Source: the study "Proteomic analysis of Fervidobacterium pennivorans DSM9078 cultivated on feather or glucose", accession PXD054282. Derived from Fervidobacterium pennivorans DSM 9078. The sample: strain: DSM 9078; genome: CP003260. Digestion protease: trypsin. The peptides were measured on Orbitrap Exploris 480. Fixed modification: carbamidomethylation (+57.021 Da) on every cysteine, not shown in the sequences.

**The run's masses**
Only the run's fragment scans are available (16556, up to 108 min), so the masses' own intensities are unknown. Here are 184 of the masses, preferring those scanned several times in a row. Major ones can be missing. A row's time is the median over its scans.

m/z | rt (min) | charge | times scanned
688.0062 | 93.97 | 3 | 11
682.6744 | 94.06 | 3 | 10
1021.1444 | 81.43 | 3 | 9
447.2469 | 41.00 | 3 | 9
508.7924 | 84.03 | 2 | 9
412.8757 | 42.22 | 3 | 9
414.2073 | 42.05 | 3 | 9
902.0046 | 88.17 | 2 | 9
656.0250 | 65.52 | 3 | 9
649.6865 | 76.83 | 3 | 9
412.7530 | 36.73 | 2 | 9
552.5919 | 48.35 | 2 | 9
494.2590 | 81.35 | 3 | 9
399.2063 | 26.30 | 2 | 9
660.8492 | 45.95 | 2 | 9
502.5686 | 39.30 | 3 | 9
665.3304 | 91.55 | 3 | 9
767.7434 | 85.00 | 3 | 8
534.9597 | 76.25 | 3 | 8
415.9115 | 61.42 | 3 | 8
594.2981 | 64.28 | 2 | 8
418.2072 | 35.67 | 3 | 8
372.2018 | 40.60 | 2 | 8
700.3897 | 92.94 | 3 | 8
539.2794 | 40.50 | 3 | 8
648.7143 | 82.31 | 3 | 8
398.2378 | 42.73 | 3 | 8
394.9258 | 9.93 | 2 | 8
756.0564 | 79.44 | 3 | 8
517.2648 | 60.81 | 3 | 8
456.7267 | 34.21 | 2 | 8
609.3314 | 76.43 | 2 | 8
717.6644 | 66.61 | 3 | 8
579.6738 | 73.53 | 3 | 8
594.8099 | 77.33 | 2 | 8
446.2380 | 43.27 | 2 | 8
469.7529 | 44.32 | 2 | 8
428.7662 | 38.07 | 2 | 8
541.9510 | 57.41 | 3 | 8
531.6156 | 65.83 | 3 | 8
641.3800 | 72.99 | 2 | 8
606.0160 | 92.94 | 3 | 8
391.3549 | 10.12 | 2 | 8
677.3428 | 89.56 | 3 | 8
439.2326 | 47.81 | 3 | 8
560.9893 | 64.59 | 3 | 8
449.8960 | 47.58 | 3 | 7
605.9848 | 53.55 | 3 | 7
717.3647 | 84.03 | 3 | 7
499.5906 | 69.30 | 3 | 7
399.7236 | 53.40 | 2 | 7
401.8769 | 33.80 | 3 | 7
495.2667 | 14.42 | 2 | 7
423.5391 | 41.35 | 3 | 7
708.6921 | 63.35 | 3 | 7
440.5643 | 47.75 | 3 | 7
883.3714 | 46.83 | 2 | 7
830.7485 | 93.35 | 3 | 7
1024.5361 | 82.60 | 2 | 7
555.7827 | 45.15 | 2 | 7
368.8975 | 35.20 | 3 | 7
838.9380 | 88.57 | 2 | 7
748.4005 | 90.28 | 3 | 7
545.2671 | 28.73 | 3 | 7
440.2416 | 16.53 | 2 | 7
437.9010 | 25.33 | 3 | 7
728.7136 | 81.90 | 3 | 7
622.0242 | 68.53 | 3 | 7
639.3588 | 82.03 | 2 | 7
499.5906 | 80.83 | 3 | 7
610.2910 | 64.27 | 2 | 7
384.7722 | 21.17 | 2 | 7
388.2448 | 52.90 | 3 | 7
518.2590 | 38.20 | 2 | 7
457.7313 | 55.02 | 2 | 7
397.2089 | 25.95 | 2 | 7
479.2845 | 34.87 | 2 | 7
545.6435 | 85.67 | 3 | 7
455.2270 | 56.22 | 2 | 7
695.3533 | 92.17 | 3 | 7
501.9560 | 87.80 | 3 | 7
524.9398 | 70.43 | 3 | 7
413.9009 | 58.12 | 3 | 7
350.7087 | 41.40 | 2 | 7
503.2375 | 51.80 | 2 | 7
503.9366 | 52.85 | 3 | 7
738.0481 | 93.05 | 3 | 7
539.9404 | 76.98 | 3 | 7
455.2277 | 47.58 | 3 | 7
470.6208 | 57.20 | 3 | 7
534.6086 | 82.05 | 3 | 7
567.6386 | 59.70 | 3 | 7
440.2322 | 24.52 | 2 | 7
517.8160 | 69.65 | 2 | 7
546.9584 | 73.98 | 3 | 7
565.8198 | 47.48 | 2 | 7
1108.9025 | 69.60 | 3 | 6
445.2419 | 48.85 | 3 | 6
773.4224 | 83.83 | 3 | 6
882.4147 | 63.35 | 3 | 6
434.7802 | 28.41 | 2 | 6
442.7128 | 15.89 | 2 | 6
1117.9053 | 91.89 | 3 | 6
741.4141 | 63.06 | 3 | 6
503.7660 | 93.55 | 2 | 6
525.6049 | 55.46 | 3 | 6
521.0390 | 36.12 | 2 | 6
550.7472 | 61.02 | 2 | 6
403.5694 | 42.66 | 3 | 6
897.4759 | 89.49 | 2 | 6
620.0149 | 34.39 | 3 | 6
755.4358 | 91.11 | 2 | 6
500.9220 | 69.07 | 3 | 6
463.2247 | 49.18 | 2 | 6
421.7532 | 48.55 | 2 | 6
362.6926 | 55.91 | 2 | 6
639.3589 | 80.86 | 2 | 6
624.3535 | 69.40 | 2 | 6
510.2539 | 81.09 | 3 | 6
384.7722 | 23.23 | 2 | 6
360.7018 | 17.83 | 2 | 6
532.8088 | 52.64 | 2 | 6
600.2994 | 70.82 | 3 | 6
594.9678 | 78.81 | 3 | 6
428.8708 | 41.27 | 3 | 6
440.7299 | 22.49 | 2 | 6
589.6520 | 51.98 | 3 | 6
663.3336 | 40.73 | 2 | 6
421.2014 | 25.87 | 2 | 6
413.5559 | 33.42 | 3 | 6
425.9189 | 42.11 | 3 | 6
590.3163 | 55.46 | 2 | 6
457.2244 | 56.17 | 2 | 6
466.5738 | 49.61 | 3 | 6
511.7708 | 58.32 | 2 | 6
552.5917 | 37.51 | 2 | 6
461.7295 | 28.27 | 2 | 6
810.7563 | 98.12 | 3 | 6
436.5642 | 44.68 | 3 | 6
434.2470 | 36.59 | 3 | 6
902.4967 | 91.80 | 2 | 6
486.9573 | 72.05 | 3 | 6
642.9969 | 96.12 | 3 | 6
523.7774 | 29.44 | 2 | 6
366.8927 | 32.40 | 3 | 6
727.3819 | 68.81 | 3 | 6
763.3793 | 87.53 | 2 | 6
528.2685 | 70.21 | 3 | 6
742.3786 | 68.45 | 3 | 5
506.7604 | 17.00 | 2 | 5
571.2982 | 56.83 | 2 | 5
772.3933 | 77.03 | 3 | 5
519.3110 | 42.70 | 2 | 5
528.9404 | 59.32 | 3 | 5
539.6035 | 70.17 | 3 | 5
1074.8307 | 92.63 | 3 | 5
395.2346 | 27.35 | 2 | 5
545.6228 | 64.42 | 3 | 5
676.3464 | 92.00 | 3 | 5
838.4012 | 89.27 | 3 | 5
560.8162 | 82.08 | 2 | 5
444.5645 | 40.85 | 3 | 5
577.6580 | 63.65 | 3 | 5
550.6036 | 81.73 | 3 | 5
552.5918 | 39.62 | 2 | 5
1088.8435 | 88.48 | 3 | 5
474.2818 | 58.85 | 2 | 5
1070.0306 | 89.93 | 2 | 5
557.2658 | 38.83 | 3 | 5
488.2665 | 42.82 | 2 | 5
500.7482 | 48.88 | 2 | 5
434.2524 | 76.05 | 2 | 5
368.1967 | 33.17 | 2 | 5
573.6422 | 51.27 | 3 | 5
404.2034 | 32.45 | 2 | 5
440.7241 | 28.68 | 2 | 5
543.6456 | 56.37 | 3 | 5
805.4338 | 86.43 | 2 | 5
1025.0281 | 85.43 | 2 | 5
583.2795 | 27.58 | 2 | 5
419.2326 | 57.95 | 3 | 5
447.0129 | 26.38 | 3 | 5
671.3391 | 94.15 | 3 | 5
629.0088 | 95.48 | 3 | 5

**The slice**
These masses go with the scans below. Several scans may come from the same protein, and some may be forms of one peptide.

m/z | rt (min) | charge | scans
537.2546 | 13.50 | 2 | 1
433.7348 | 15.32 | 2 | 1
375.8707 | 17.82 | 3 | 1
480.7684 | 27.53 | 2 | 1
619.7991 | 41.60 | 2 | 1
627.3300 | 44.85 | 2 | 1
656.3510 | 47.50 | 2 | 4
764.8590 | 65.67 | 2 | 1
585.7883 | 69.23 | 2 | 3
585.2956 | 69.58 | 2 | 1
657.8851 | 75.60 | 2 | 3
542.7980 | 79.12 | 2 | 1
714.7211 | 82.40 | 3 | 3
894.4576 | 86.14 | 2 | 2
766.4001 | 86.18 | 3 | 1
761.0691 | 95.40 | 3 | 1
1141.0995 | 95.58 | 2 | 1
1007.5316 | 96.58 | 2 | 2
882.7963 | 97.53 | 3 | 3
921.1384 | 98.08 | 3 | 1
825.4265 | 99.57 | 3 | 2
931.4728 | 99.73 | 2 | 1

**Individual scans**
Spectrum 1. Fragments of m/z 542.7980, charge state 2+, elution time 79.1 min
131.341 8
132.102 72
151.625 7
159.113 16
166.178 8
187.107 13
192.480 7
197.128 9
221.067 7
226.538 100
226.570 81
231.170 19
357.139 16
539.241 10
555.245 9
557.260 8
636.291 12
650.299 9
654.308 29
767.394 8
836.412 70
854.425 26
Interpreted peaks:
| m/z | ion |
|---|---|
| 132.10 | y(1) +L |
| 231.17 | y(2) +V |
| 197.13 | b(2) +VP |
| 654.31 | b(7) |
| 767.39 | b(8) +I |
| 854.43 | b(9) +S |
| 836.41 | b(9)-H2O |
| 159.11 | SV-CO internal |
| 187.11 | SV internal |
| 357.14 | PDGS internal |
| 555.25 | PTPDGS internal |
| 557.26 | PDGSIS internal |
Best hit: VPTPDGSISVL, 99%
Source protein: Glyceraldehyde-3-phosphate dehydrogenase (Ferpe_0274, H9UA72)

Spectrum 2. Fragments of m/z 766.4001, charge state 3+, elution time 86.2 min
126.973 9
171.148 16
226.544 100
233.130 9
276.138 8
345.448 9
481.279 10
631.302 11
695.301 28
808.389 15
Interpreted peaks:
| m/z | ion |
|---|---|
| 695.30 | y(6) |
| 808.39 | y(7) +I |
| 631.30 | y(6)-CH4SO |
| 171.15 | a(2) |
Best hit: VVVGTFQALSGPYAVIGQEM(ox)SK, 60%; another sequence or form, 40%
Source protein: Amino acid/amide ABC transporter substrate-binding protein, HAAT family (Ferpe_0633, H9UB69), if the peptide is right

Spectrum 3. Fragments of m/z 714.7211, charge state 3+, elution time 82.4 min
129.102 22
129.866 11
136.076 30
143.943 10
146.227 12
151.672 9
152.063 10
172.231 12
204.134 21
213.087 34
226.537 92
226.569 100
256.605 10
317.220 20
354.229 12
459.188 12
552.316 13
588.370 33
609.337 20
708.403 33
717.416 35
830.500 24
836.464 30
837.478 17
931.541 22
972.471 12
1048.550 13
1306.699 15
Interpreted peaks:
| m/z | ion |
|---|---|
| 204.13 | y(2) +GK |
| 317.22 | y(3) +I |
| 588.37 | y(6) +GTL |
| 717.42 | y(7) +E |
| 830.50 | y(8) +L |
| 931.54 | y(9) +T |
| 1306.70 | y(12) +PDY |
| 552.32 | b(4) |
| 609.34 | b(5) +G |
| 708.40 | b(6) +V |
| 836.46 | b(7) +Q |
| 1048.55 | b(9) +PD |
| 129.10 | y(1)-H2O |
| 213.09 | PD internal |
| 136.08 | immonium Y |
Best hit: KYIFGVQPDYTLEGTLIGK, 99%
Source protein: Amino acid/amide ABC transporter substrate-binding protein, HAAT family (Ferpe_0633, H9UB69)

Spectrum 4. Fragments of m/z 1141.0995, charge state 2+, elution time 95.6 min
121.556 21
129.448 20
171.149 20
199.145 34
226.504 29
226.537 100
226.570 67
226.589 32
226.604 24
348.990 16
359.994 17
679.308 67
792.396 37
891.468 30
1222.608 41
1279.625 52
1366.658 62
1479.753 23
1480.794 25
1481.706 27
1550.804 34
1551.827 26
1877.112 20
Interpreted peaks:
| m/z | ion |
|---|---|
| 679.31 | y(6) |
| 792.40 | y(7) +I |
| 891.47 | y(8) +V |
| 1222.61 | y(11) +PYA |
| 1279.63 | y(12) +G |
| 1366.66 | y(13) +S |
| 1479.75 | y(14) +L |
| 1550.80 | y(15) +A |
| 199.15 | b(2) +VV |
| 171.15 | a(2) |
Best hit: VVVGTFQALSGPYAVIGQEMSK, 90%
Source protein: Amino acid/amide ABC transporter substrate-binding protein, HAAT family (Ferpe_0633, H9UB69)

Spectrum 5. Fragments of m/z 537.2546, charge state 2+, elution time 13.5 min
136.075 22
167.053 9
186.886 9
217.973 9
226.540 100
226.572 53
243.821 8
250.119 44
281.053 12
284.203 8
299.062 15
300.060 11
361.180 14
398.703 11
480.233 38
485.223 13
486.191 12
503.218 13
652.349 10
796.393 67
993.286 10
Interpreted peaks:
| m/z | ion |
|---|---|
| 361.18 | y(3) +GER |
| 652.35 | y(5) +YK |
| 796.39 | y(7) +GS |
| 398.70 | y(7)++ |
| 480.23 | y(8)++ +Y |
| 250.12 | a(2) |
| 136.08 | immonium Y |
Best hit: NYGSYKGER, 98%
Source protein: Glycoamylase-like domain-containing protein (Ferpe_0807, H9UBN0)

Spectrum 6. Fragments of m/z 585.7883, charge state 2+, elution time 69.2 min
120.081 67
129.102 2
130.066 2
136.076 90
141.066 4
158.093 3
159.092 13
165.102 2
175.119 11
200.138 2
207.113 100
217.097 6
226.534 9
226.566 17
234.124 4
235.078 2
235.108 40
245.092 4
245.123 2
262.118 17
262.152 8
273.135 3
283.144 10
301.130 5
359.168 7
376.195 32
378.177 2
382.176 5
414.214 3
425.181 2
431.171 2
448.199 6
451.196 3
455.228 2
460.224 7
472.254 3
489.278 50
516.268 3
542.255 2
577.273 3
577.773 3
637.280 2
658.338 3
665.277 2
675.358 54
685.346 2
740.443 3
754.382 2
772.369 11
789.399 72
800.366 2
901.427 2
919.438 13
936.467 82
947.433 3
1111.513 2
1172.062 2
Interpreted peaks:
| m/z | ion |
|---|---|
| 175.12 | y(1) +R |
| 262.15 | y(2) +S |
| 376.20 | y(3) +N |
| 489.28 | y(4) +I |
| 675.36 | y(5) +W |
| 789.40 | y(6) +N |
| 936.47 | y(7) +F |
| 235.11 | b(2) +AY |
| 382.18 | b(3) +F |
| 158.09 | y(1)-NH3 |
| 245.12 | y(2)-NH3 |
| 359.17 | y(3)-NH3 |
| 472.25 | y(4)-NH3 |
| 772.37 | y(6)-NH3 |
| 919.44 | y(7)-NH3 |
| 460.22 | y(7)-NH3++ |
| 217.10 | b(2)-H2O |
| 665.28 | b(5)-NH3 |
| 207.11 | a(2) |
| 577.27 | prec-NH3++ |
| 234.12 | FN-CO internal |
| 262.12 | FN internal |
| 273.14 | NW-CO internal |
| 301.13 | NW internal |
| 414.21 | NWI internal |
| 425.18 | YFN internal |
| 448.20 | FNW internal |
| 120.08 | immonium F |
| 136.08 | immonium Y |
| 159.09 | immonium W |
| 577.77 | prec-NH3++ isotope |
Best hit: AYFNWINSR, 99%
Source protein: Amino acid/amide ABC transporter substrate-binding protein, HAAT family (Ferpe_0633, H9UB69)

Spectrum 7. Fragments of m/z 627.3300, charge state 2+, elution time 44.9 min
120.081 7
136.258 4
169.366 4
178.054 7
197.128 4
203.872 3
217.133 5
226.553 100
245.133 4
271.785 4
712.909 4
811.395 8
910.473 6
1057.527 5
Interpreted peaks:
| m/z | ion |
|---|---|
| 811.40 | y(8) |
| 910.47 | y(9) +V |
| 1057.53 | y(10) +F |
| 197.13 | b(2) +VP |
| 120.08 | immonium F |
Best hit: VPFVYQGAGTSK, 90%
Source protein: Amino acid/amide ABC transporter substrate-binding protein, HAAT family (Ferpe_0633, H9UB69)

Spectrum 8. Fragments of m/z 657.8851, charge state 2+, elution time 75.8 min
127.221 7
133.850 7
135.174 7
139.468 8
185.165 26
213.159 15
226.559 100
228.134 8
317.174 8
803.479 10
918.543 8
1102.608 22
Interpreted peaks:
| m/z | ion |
|---|---|
| 1102.61 | y(9) |
| 213.16 | b(2) +VL |
| 185.17 | a(2) |
Best hit: VLVIKTEEVER, 60%; another sequence or form, 40%
Source protein: Phosphoesterase (MutT family) (Ferpe_1972, H9UES7), if the peptide is right

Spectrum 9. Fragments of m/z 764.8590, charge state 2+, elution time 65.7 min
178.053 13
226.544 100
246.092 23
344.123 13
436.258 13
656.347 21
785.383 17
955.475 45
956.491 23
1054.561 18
Interpreted peaks:
| m/z | ion |
|---|---|
| 436.26 | y(4) |
| 656.35 | y(6) +GY |
| 785.38 | y(7) +E |
| 955.48 | y(9) +GL |
| 1054.56 | y(10) +V |
| 246.09 | b(2) +MN |
| 344.12 | NND internal |
Best hit: MNNDVGLEGYAAFK, 90%
Source protein: Amino acid/amide ABC transporter substrate-binding protein, HAAT family (Ferpe_0633, H9UB69)

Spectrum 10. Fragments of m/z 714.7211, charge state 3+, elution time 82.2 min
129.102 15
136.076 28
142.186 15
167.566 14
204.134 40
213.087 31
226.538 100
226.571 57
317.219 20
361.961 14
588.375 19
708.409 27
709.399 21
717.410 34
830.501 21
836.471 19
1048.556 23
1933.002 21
Same precursor as scan 3 and at about the same time. Shared peaks include that scan's b(6), b(7), b(9), y(2), y(3), y(6), y(7) and y(8).
Interpreted peaks:
| m/z | ion |
|---|---|
| 204.13 | y(2) +GK |
| 317.22 | y(3) +I |
| 588.38 | y(6) +GTL |
| 717.41 | y(7) +E |
| 830.50 | y(8) +L |
| 708.41 | b(6) |
| 836.47 | b(7) +Q |
| 1048.56 | b(9) +PD |
| 129.10 | y(1)-H2O |
| 213.09 | PD internal |
| 136.08 | immonium Y |
Best hit: KYIFGVQPDYTLEGTLIGK, 90%
Source protein: Amino acid/amide ABC transporter substrate-binding protein, HAAT family (Ferpe_0633, H9UB69)

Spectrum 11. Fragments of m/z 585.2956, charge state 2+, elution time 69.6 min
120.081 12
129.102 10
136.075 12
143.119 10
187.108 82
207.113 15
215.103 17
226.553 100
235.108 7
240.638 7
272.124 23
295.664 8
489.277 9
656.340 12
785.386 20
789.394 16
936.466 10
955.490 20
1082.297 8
Against scan 9, the neutral mass is about 359.13 Da lighter. Recurring here: that scan's y(6), y(7) and y(9).
Interpreted peaks:
| m/z | ion |
|---|---|
| 656.34 | y(6) |
| 785.39 | y(7) +E |
| 955.49 | y(9) +GL |
| 215.10 | b(2) +DV |
| 272.12 | b(3) +G |
| 129.10 | y(1)-H2O |
| 187.11 | a(2) |
| 207.11 | YA-CO internal |
| 235.11 | YA internal |
| 120.08 | immonium F |
| 136.08 | immonium Y |
Best hit: DVGLEGYAAFK, 90%
Source protein: Amino acid/amide ABC transporter substrate-binding protein, HAAT family (Ferpe_0633, H9UB69)

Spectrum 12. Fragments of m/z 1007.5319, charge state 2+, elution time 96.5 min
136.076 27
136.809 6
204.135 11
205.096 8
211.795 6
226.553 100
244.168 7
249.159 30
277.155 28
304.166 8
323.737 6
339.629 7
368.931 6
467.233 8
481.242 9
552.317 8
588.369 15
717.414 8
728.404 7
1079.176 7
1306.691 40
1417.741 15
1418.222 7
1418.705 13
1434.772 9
Compared with scan 3, this peptide measures about 128.09 Da lighter. The peaks in common include scan 3's y(2), y(6), y(7) and y(12). Shifted by that mass: scan 3's b(5) to 481.24 (b(4) here).
Interpreted peaks:
| m/z | ion |
|---|---|
| 204.14 | y(2) +GK |
| 588.37 | y(6) |
| 717.41 | y(7) +E |
| 1306.69 | y(12) |
| 277.16 | b(2) +YI |
| 481.24 | b(4) +FG |
| 249.16 | a(2) |
| 205.10 | FG internal |
| 304.17 | FGV internal |
| 136.08 | immonium Y |
Best hit: YIFGVQPDYTLEGTLIGK, 90%
Source protein: Amino acid/amide ABC transporter substrate-binding protein, HAAT family (Ferpe_0633, H9UB69)

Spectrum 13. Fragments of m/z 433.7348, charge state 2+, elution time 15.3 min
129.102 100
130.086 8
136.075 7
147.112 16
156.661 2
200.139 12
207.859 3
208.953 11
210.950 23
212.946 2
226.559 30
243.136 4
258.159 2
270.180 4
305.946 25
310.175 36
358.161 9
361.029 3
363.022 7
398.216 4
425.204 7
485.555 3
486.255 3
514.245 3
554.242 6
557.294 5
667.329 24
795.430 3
Interpreted peaks:
| m/z | ion |
|---|---|
| 147.11 | y(1) +K |
| 310.18 | y(2) +Y |
| 425.20 | y(3) +D |
| 554.24 | y(4) +E |
| 667.33 | y(5) +L |
| 795.43 | y(6) +K |
| 398.22 | y(6)++ |
| 200.14 | b(2) +AK |
| 557.29 | b(5) +LED |
| 129.10 | y(1)-H2O |
| 130.09 | y(1)-NH3 |
| 358.16 | LED internal |
| 486.26 | KLED internal |
| 136.08 | immonium Y |
Best hit: AKLEDYK, 99%
Source protein: Amino acid/amide ABC transporter substrate-binding protein, HAAT family (Ferpe_0633, H9UB69)

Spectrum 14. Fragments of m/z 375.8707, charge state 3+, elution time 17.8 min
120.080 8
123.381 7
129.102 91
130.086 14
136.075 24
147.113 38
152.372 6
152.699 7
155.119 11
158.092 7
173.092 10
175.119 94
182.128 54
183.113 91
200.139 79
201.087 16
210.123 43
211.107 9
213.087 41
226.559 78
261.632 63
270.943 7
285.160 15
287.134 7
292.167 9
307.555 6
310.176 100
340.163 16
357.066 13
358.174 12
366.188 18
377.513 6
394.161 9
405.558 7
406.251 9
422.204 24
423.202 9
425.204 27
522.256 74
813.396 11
Relative to scan 13, this peptide measures about 259.14 Da heavier. The peaks in common include that scan's b(2) and y(1). Shifted by that mass: that scan's y(4) to 813.40 (y(6) here).
Interpreted peaks:
| m/z | ion |
|---|---|
| 147.11 | y(1) +K |
| 406.25 | y(3) +KM |
| 285.16 | y(4)++ +Y |
| 813.40 | y(6) +ED |
| 200.14 | b(2) +AK |
| 129.10 | y(1)-H2O |
| 130.09 | y(1)-NH3 |
| 182.13 | b(2)-H2O |
| 183.11 | b(2)-NH3 |
| 136.08 | immonium Y |
Best hit: AKLEDYKMK, 98%
Source protein: Amino acid/amide ABC transporter substrate-binding protein, HAAT family (Ferpe_0633, H9UB69)

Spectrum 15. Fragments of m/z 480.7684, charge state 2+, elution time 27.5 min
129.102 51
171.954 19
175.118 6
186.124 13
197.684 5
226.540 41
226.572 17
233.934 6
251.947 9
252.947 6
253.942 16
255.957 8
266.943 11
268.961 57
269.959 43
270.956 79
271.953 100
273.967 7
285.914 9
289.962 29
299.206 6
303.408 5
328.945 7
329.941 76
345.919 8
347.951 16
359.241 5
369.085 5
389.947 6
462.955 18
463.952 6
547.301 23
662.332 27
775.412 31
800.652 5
Interpreted peaks:
| m/z | ion |
|---|---|
| 175.12 | y(1) +R |
| 359.24 | y(3) +AL |
| 547.30 | y(5) +GM |
| 662.33 | y(6) +D |
| 775.41 | y(7) +L |
| 186.12 | b(2) +GK |
| 299.21 | b(3) +L |
Best hit: GKLDGMALR, 90%
Source protein: Glyceraldehyde-3-phosphate dehydrogenase (Ferpe_0274, H9UA72)

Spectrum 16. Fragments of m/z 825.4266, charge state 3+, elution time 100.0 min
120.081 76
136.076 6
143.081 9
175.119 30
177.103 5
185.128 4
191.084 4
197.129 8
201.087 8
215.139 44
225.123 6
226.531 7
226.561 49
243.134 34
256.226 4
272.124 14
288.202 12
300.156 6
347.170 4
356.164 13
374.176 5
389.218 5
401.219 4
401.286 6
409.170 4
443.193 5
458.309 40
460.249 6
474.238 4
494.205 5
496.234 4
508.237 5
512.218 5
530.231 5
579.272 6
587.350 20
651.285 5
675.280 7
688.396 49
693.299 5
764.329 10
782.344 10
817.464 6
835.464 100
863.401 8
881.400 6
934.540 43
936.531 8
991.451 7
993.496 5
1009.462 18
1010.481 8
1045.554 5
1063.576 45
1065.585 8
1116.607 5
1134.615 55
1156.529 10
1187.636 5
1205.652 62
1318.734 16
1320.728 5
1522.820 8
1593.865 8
Interpreted peaks:
| m/z | ion |
|---|---|
| 175.12 | y(1) +R |
| 288.20 | y(2) +I |
| 401.29 | y(3) +L |
| 458.31 | y(4) +G |
| 587.35 | y(5) +E |
| 688.40 | y(6) +T |
| 835.46 | y(7) +F |
| 934.54 | y(8) +V |
| 1063.58 | y(9) +E |
| 1134.62 | y(10) +A |
| 1205.65 | y(11) +A |
| 1318.73 | y(12) +I |
| 1522.82 | y(14) +GF |
| 1593.87 | y(15) +A |
| 243.13 | b(2) +EI |
| 374.18 | b(3) +M |
| 782.34 | b(7) |
| 881.40 | b(8) +V |
| 1009.46 | b(10) +AG |
| 1156.53 | b(11) +F |
| 817.46 | y(7)-H2O |
| 1045.55 | y(9)-H2O |
| 1116.61 | y(10)-H2O |
| 1187.64 | y(11)-H2O |
| 225.12 | b(2)-H2O |
| 356.16 | b(3)-H2O |
| 443.19 | b(4)-H2O |
| 530.23 | b(5)-H2O |
| 693.30 | b(6)-H2O |
| 764.33 | b(7)-H2O |
| 863.40 | b(8)-H2O |
| 991.45 | b(10)-H2O |
| 215.14 | a(2) |
| 143.08 | AA internal |
| 185.13 | IA internal |
| 201.09 | AE internal |
| 272.12 | AAE internal |
| 300.16 | AEV internal |
| 389.22 | AGFI internal |
| 409.17 | SSYA internal |
| 120.08 | immonium F |
| 136.08 | immonium Y |
Best hit: EIMSSYAVAGFIAAEVFTEGLIR, 99%
Source protein: Amino acid/amide ABC transporter substrate-binding protein, HAAT family (Ferpe_0633, H9UB69)

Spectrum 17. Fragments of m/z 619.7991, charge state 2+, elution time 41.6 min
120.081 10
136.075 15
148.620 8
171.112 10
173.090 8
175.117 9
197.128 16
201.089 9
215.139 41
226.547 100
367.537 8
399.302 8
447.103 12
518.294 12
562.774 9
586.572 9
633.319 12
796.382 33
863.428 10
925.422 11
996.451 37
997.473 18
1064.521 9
Interpreted peaks:
| m/z | ion |
|---|---|
| 175.12 | y(1) +R |
| 518.29 | y(4) +ETI |
| 633.32 | y(5) +D |
| 796.38 | y(6) +Y |
| 925.42 | y(7) +E |
| 996.45 | y(8) +A |
| 215.14 | a(2) |
| 136.08 | immonium Y |
Best hit: EIAEYDETIR, 99%
Source protein: Phosphoesterase (MutT family) (Ferpe_1972, H9UES7)

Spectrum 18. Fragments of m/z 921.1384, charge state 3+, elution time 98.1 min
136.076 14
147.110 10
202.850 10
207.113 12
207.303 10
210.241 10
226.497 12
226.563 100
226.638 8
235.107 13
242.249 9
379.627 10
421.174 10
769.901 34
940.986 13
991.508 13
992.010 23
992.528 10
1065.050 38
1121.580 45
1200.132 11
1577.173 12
Interpreted peaks:
| m/z | ion |
|---|---|
| 769.90 | y(13)++ |
| 940.99 | y(16)++ +GWV |
| 991.51 | y(17)++ +T |
| 1065.05 | y(18)++ +F |
| 1121.58 | y(19)++ +I |
| 235.11 | b(2) +YA |
| 421.17 | b(4) +EG |
| 992.01 | b(18)-NH3++ |
| 207.11 | a(2) |
| 136.08 | immonium Y |
Best hit: YAEGVIFTGWVPLPTPDRPEFVRD, 90%
Source protein: Amino acid/amide ABC transporter substrate-binding protein, HAAT family (Ferpe_0633, H9UB69)

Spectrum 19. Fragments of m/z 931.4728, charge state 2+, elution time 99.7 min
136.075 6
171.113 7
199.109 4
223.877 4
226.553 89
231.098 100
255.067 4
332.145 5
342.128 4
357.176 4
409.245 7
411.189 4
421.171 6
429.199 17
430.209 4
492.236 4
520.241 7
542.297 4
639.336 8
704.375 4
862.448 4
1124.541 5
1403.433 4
Interpreted peaks:
| m/z | ion |
|---|---|
| 231.10 | y(2) +PD |
| 332.15 | y(3) +T |
| 429.20 | y(4) +P |
| 639.34 | y(6) +PL |
| 421.17 | b(4) |
| 520.24 | b(5) +V |
| 1124.54 | b(10) |
| 411.19 | y(4)-H2O |
| 171.11 | PT-CO internal |
| 199.11 | PT internal |
| 357.18 | AEGV internal |
| 409.25 | PLPT internal |
| 136.08 | immonium Y |
Best hit: YAEGVIFTGWVPLPTPD, 90%
Source protein: Amino acid/amide ABC transporter substrate-binding protein, HAAT family (Ferpe_0633, H9UB69)

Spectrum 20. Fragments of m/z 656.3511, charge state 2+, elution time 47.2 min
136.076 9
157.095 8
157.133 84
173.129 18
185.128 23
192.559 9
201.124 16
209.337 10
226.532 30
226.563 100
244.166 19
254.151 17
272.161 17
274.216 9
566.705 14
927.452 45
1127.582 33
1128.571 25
Interpreted peaks:
| m/z | ion |
|---|---|
| 244.17 | y(2) +PK |
| 927.45 | y(7) |
| 1127.58 | y(9) +SI |
| 185.13 | b(2) +AI |
| 272.16 | b(3) +S |
| 254.15 | b(3)-H2O |
| 157.13 | a(2) |
| 173.13 | IS-CO internal |
| 201.12 | IS internal |
| 136.08 | immonium Y |
Best hit: AISIYQQTYPK, 90%
Source protein: Amino acid/amide ABC transporter substrate-binding protein, HAAT family (Ferpe_0633, H9UB69)

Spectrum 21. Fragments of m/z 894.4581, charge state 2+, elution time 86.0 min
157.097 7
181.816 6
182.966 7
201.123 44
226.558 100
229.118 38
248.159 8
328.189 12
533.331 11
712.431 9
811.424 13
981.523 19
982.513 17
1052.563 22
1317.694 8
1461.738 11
Interpreted peaks:
| m/z | ion |
|---|---|
| 248.16 | y(2) +TK |
| 533.33 | y(5) +ATL |
| 811.42 | y(7) +YD |
| 981.52 | y(9) +GI |
| 1052.56 | y(10) +A |
| 229.12 | b(2) +DI |
| 328.19 | b(3) +V |
| 201.12 | a(2) |
| 157.10 | VG internal |
Best hit: DIVGSTYAGIYDATLTK, 90%
Source protein: Glyceraldehyde-3-phosphate dehydrogenase (Ferpe_0274, H9UA72)

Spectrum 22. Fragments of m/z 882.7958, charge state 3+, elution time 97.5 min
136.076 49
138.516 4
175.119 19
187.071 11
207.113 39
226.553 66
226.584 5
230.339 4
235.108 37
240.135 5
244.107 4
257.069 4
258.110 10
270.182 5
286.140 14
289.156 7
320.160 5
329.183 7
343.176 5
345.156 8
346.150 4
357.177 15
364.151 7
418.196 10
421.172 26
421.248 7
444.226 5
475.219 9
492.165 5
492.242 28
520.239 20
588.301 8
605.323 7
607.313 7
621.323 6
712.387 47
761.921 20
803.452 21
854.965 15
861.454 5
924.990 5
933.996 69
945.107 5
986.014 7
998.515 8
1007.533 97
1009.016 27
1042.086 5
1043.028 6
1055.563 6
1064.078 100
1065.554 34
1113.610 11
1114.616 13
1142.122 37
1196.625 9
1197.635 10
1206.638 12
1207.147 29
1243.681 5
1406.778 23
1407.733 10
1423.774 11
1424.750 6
Compared with scan 18, this peptide measures about 115.03 Da lighter. Recurring here: scan 18's b(2) and b(4). Shifted by that mass, divided by the ion's charge: that scan's y(13)++ to 712.39 (y(12)++ here), y(17)++ to 934.00 (y(16)++ here), y(18)++ to 1007.53 (y(17)++ here), y(19)++ to 1064.08 (y(18)++ here).
Interpreted peaks:
| m/z | ion |
|---|---|
| 175.12 | y(1) +R |
| 803.45 | y(6) |
| 607.31 | y(10)++ |
| 1423.77 | y(12) +PL |
| 712.39 | y(12)++ |
| 761.92 | y(13)++ +V |
| 854.97 | y(14)++ +W |
| 934.00 | y(16)++ +TG |
| 1007.53 | y(17)++ +F |
| 1064.08 | y(18)++ +I |
| 1113.61 | y(19)++ +V |
| 1142.12 | y(20)++ +G |
| 1206.64 | y(21)++ +E |
| 235.11 | b(2) +YA |
| 364.15 | b(3) +E |
| 421.17 | b(4) +G |
| 520.24 | b(5) +V |
| 998.52 | y(8)-NH3 |
| 924.99 | y(16)-H2O++ |
| 1055.56 | y(18)-NH3++ |
| 1197.64 | y(21)-H2O++ |
| 207.11 | a(2) |
| 492.24 | a(5) |
| 187.07 | EG internal |
| 244.11 | GW internal |
| 258.11 | AEG internal |
| 270.18 | GVI internal |
| 286.14 | EGV internal |
| 343.18 | GWV internal |
| 345.16 | TGW internal |
| 357.18 | AEGV internal |
| 444.23 | TGWV internal |
| 621.32 | PLPTPD internal |
| 136.08 | immonium Y |
| 1207.15 | y(21)++ isotope |
Best hit: YAEGVIFTGWVPLPTPDRPEFVR, 99%
Source protein: Amino acid/amide ABC transporter substrate-binding protein, HAAT family (Ferpe_0633, H9UB69)

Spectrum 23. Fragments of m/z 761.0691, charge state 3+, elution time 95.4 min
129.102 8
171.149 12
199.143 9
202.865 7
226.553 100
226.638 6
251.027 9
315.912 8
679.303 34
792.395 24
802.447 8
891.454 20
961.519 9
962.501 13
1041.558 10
The same neutral mass as scan 4, at another charge and at about the same time. Recurring here: that scan's b(2), y(6), y(7) and y(8).
Interpreted peaks:
| m/z | ion |
|---|---|
| 679.30 | y(6) |
| 792.40 | y(7) +I |
| 891.45 | y(8) +V |
| 962.50 | y(9) +A |
| 199.14 | b(2) +VV |
| 802.45 | b(8) |
| 129.10 | y(1)-H2O |
| 1041.56 | b(11)-H2O |
| 171.15 | a(2) |
Best hit: VVVGTFQALSGPYAVIGQEMSK, 90%
Source protein: Amino acid/amide ABC transporter substrate-binding protein, HAAT family (Ferpe_0633, H9UB69)

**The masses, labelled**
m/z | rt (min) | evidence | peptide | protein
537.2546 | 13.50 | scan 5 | NYGSYKGER | Glycoamylase-like domain-containing protein (H9UBN0)
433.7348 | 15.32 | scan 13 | AKLEDYK | Amino acid/amide ABC transporter substrate-binding protein, HAAT family (H9UB69)
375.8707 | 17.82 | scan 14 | AKLEDYKMK | Amino acid/amide ABC transporter substrate-binding protein, HAAT family (H9UB69)
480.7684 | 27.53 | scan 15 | GKLDGMALR | Glyceraldehyde-3-phosphate dehydrogenase (H9UA72)
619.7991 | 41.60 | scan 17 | EIAEYDETIR | Phosphoesterase (MutT family) (H9UES7)
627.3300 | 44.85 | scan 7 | VPFVYQGAGTSK | Amino acid/amide ABC transporter substrate-binding protein, HAAT family (H9UB69)
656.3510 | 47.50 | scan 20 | AISIYQQTYPK | Amino acid/amide ABC transporter substrate-binding protein, HAAT family (H9UB69)
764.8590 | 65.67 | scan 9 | MNNDVGLEGYAAFK | Amino acid/amide ABC transporter substrate-binding protein, HAAT family (H9UB69)
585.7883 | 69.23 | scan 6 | AYFNWINSR | Amino acid/amide ABC transporter substrate-binding protein, HAAT family (H9UB69)
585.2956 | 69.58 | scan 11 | DVGLEGYAAFK | Amino acid/amide ABC transporter substrate-binding protein, HAAT family (H9UB69)
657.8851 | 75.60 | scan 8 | VLVIKTEEVER (uncertain) | Phosphoesterase (MutT family) (H9UES7), if the peptide is right
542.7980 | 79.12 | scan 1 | VPTPDGSISVL | Glyceraldehyde-3-phosphate dehydrogenase (H9UA72)
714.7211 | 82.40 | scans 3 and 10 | KYIFGVQPDYTLEGTLIGK | Amino acid/amide ABC transporter substrate-binding protein, HAAT family (H9UB69)
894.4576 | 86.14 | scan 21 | DIVGSTYAGIYDATLTK | Glyceraldehyde-3-phosphate dehydrogenase (H9UA72)
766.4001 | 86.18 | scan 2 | VVVGTFQALSGPYAVIGQEM(ox)SK (uncertain) | Amino acid/amide ABC transporter substrate-binding protein, HAAT family (H9UB69), if the peptide is right
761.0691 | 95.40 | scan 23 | VVVGTFQALSGPYAVIGQEMSK | Amino acid/amide ABC transporter substrate-binding protein, HAAT family (H9UB69)
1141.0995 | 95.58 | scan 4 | VVVGTFQALSGPYAVIGQEMSK | Amino acid/amide ABC transporter substrate-binding protein, HAAT family (H9UB69)
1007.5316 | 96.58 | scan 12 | YIFGVQPDYTLEGTLIGK | Amino acid/amide ABC transporter substrate-binding protein, HAAT family (H9UB69)
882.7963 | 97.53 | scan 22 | YAEGVIFTGWVPLPTPDRPEFVR | Amino acid/amide ABC transporter substrate-binding protein, HAAT family (H9UB69)
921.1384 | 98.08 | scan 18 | YAEGVIFTGWVPLPTPDRPEFVRD | Amino acid/amide ABC transporter substrate-binding protein, HAAT family (H9UB69)
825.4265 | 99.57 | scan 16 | EIMSSYAVAGFIAAEVFTEGLIR | Amino acid/amide ABC transporter substrate-binding protein, HAAT family (H9UB69)
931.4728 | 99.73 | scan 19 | YAEGVIFTGWVPLPTPD | Amino acid/amide ABC transporter substrate-binding protein, HAAT family (H9UB69)

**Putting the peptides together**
- Scans 1, 15 and 21: 3 peptides of Glyceraldehyde-3-phosphate dehydrogenase (Ferpe_0274, H9UA72). These scans cover residues 223-242 and 282-298 of its 332 residues.
- Scans 3, 4, 6, 7, 9, 10, 11, 12, 13, 14, 16, 18, 19, 20, 22 and 23: 14 peptides of Amino acid/amide ABC transporter substrate-binding protein, HAAT family (Ferpe_0633, H9UB69). These scans cover residues 28-49, 53-61, 120-131, 138-156, 172-194, 266-289 and 293-326 of its 386 residues. Scan 2 may belong here too.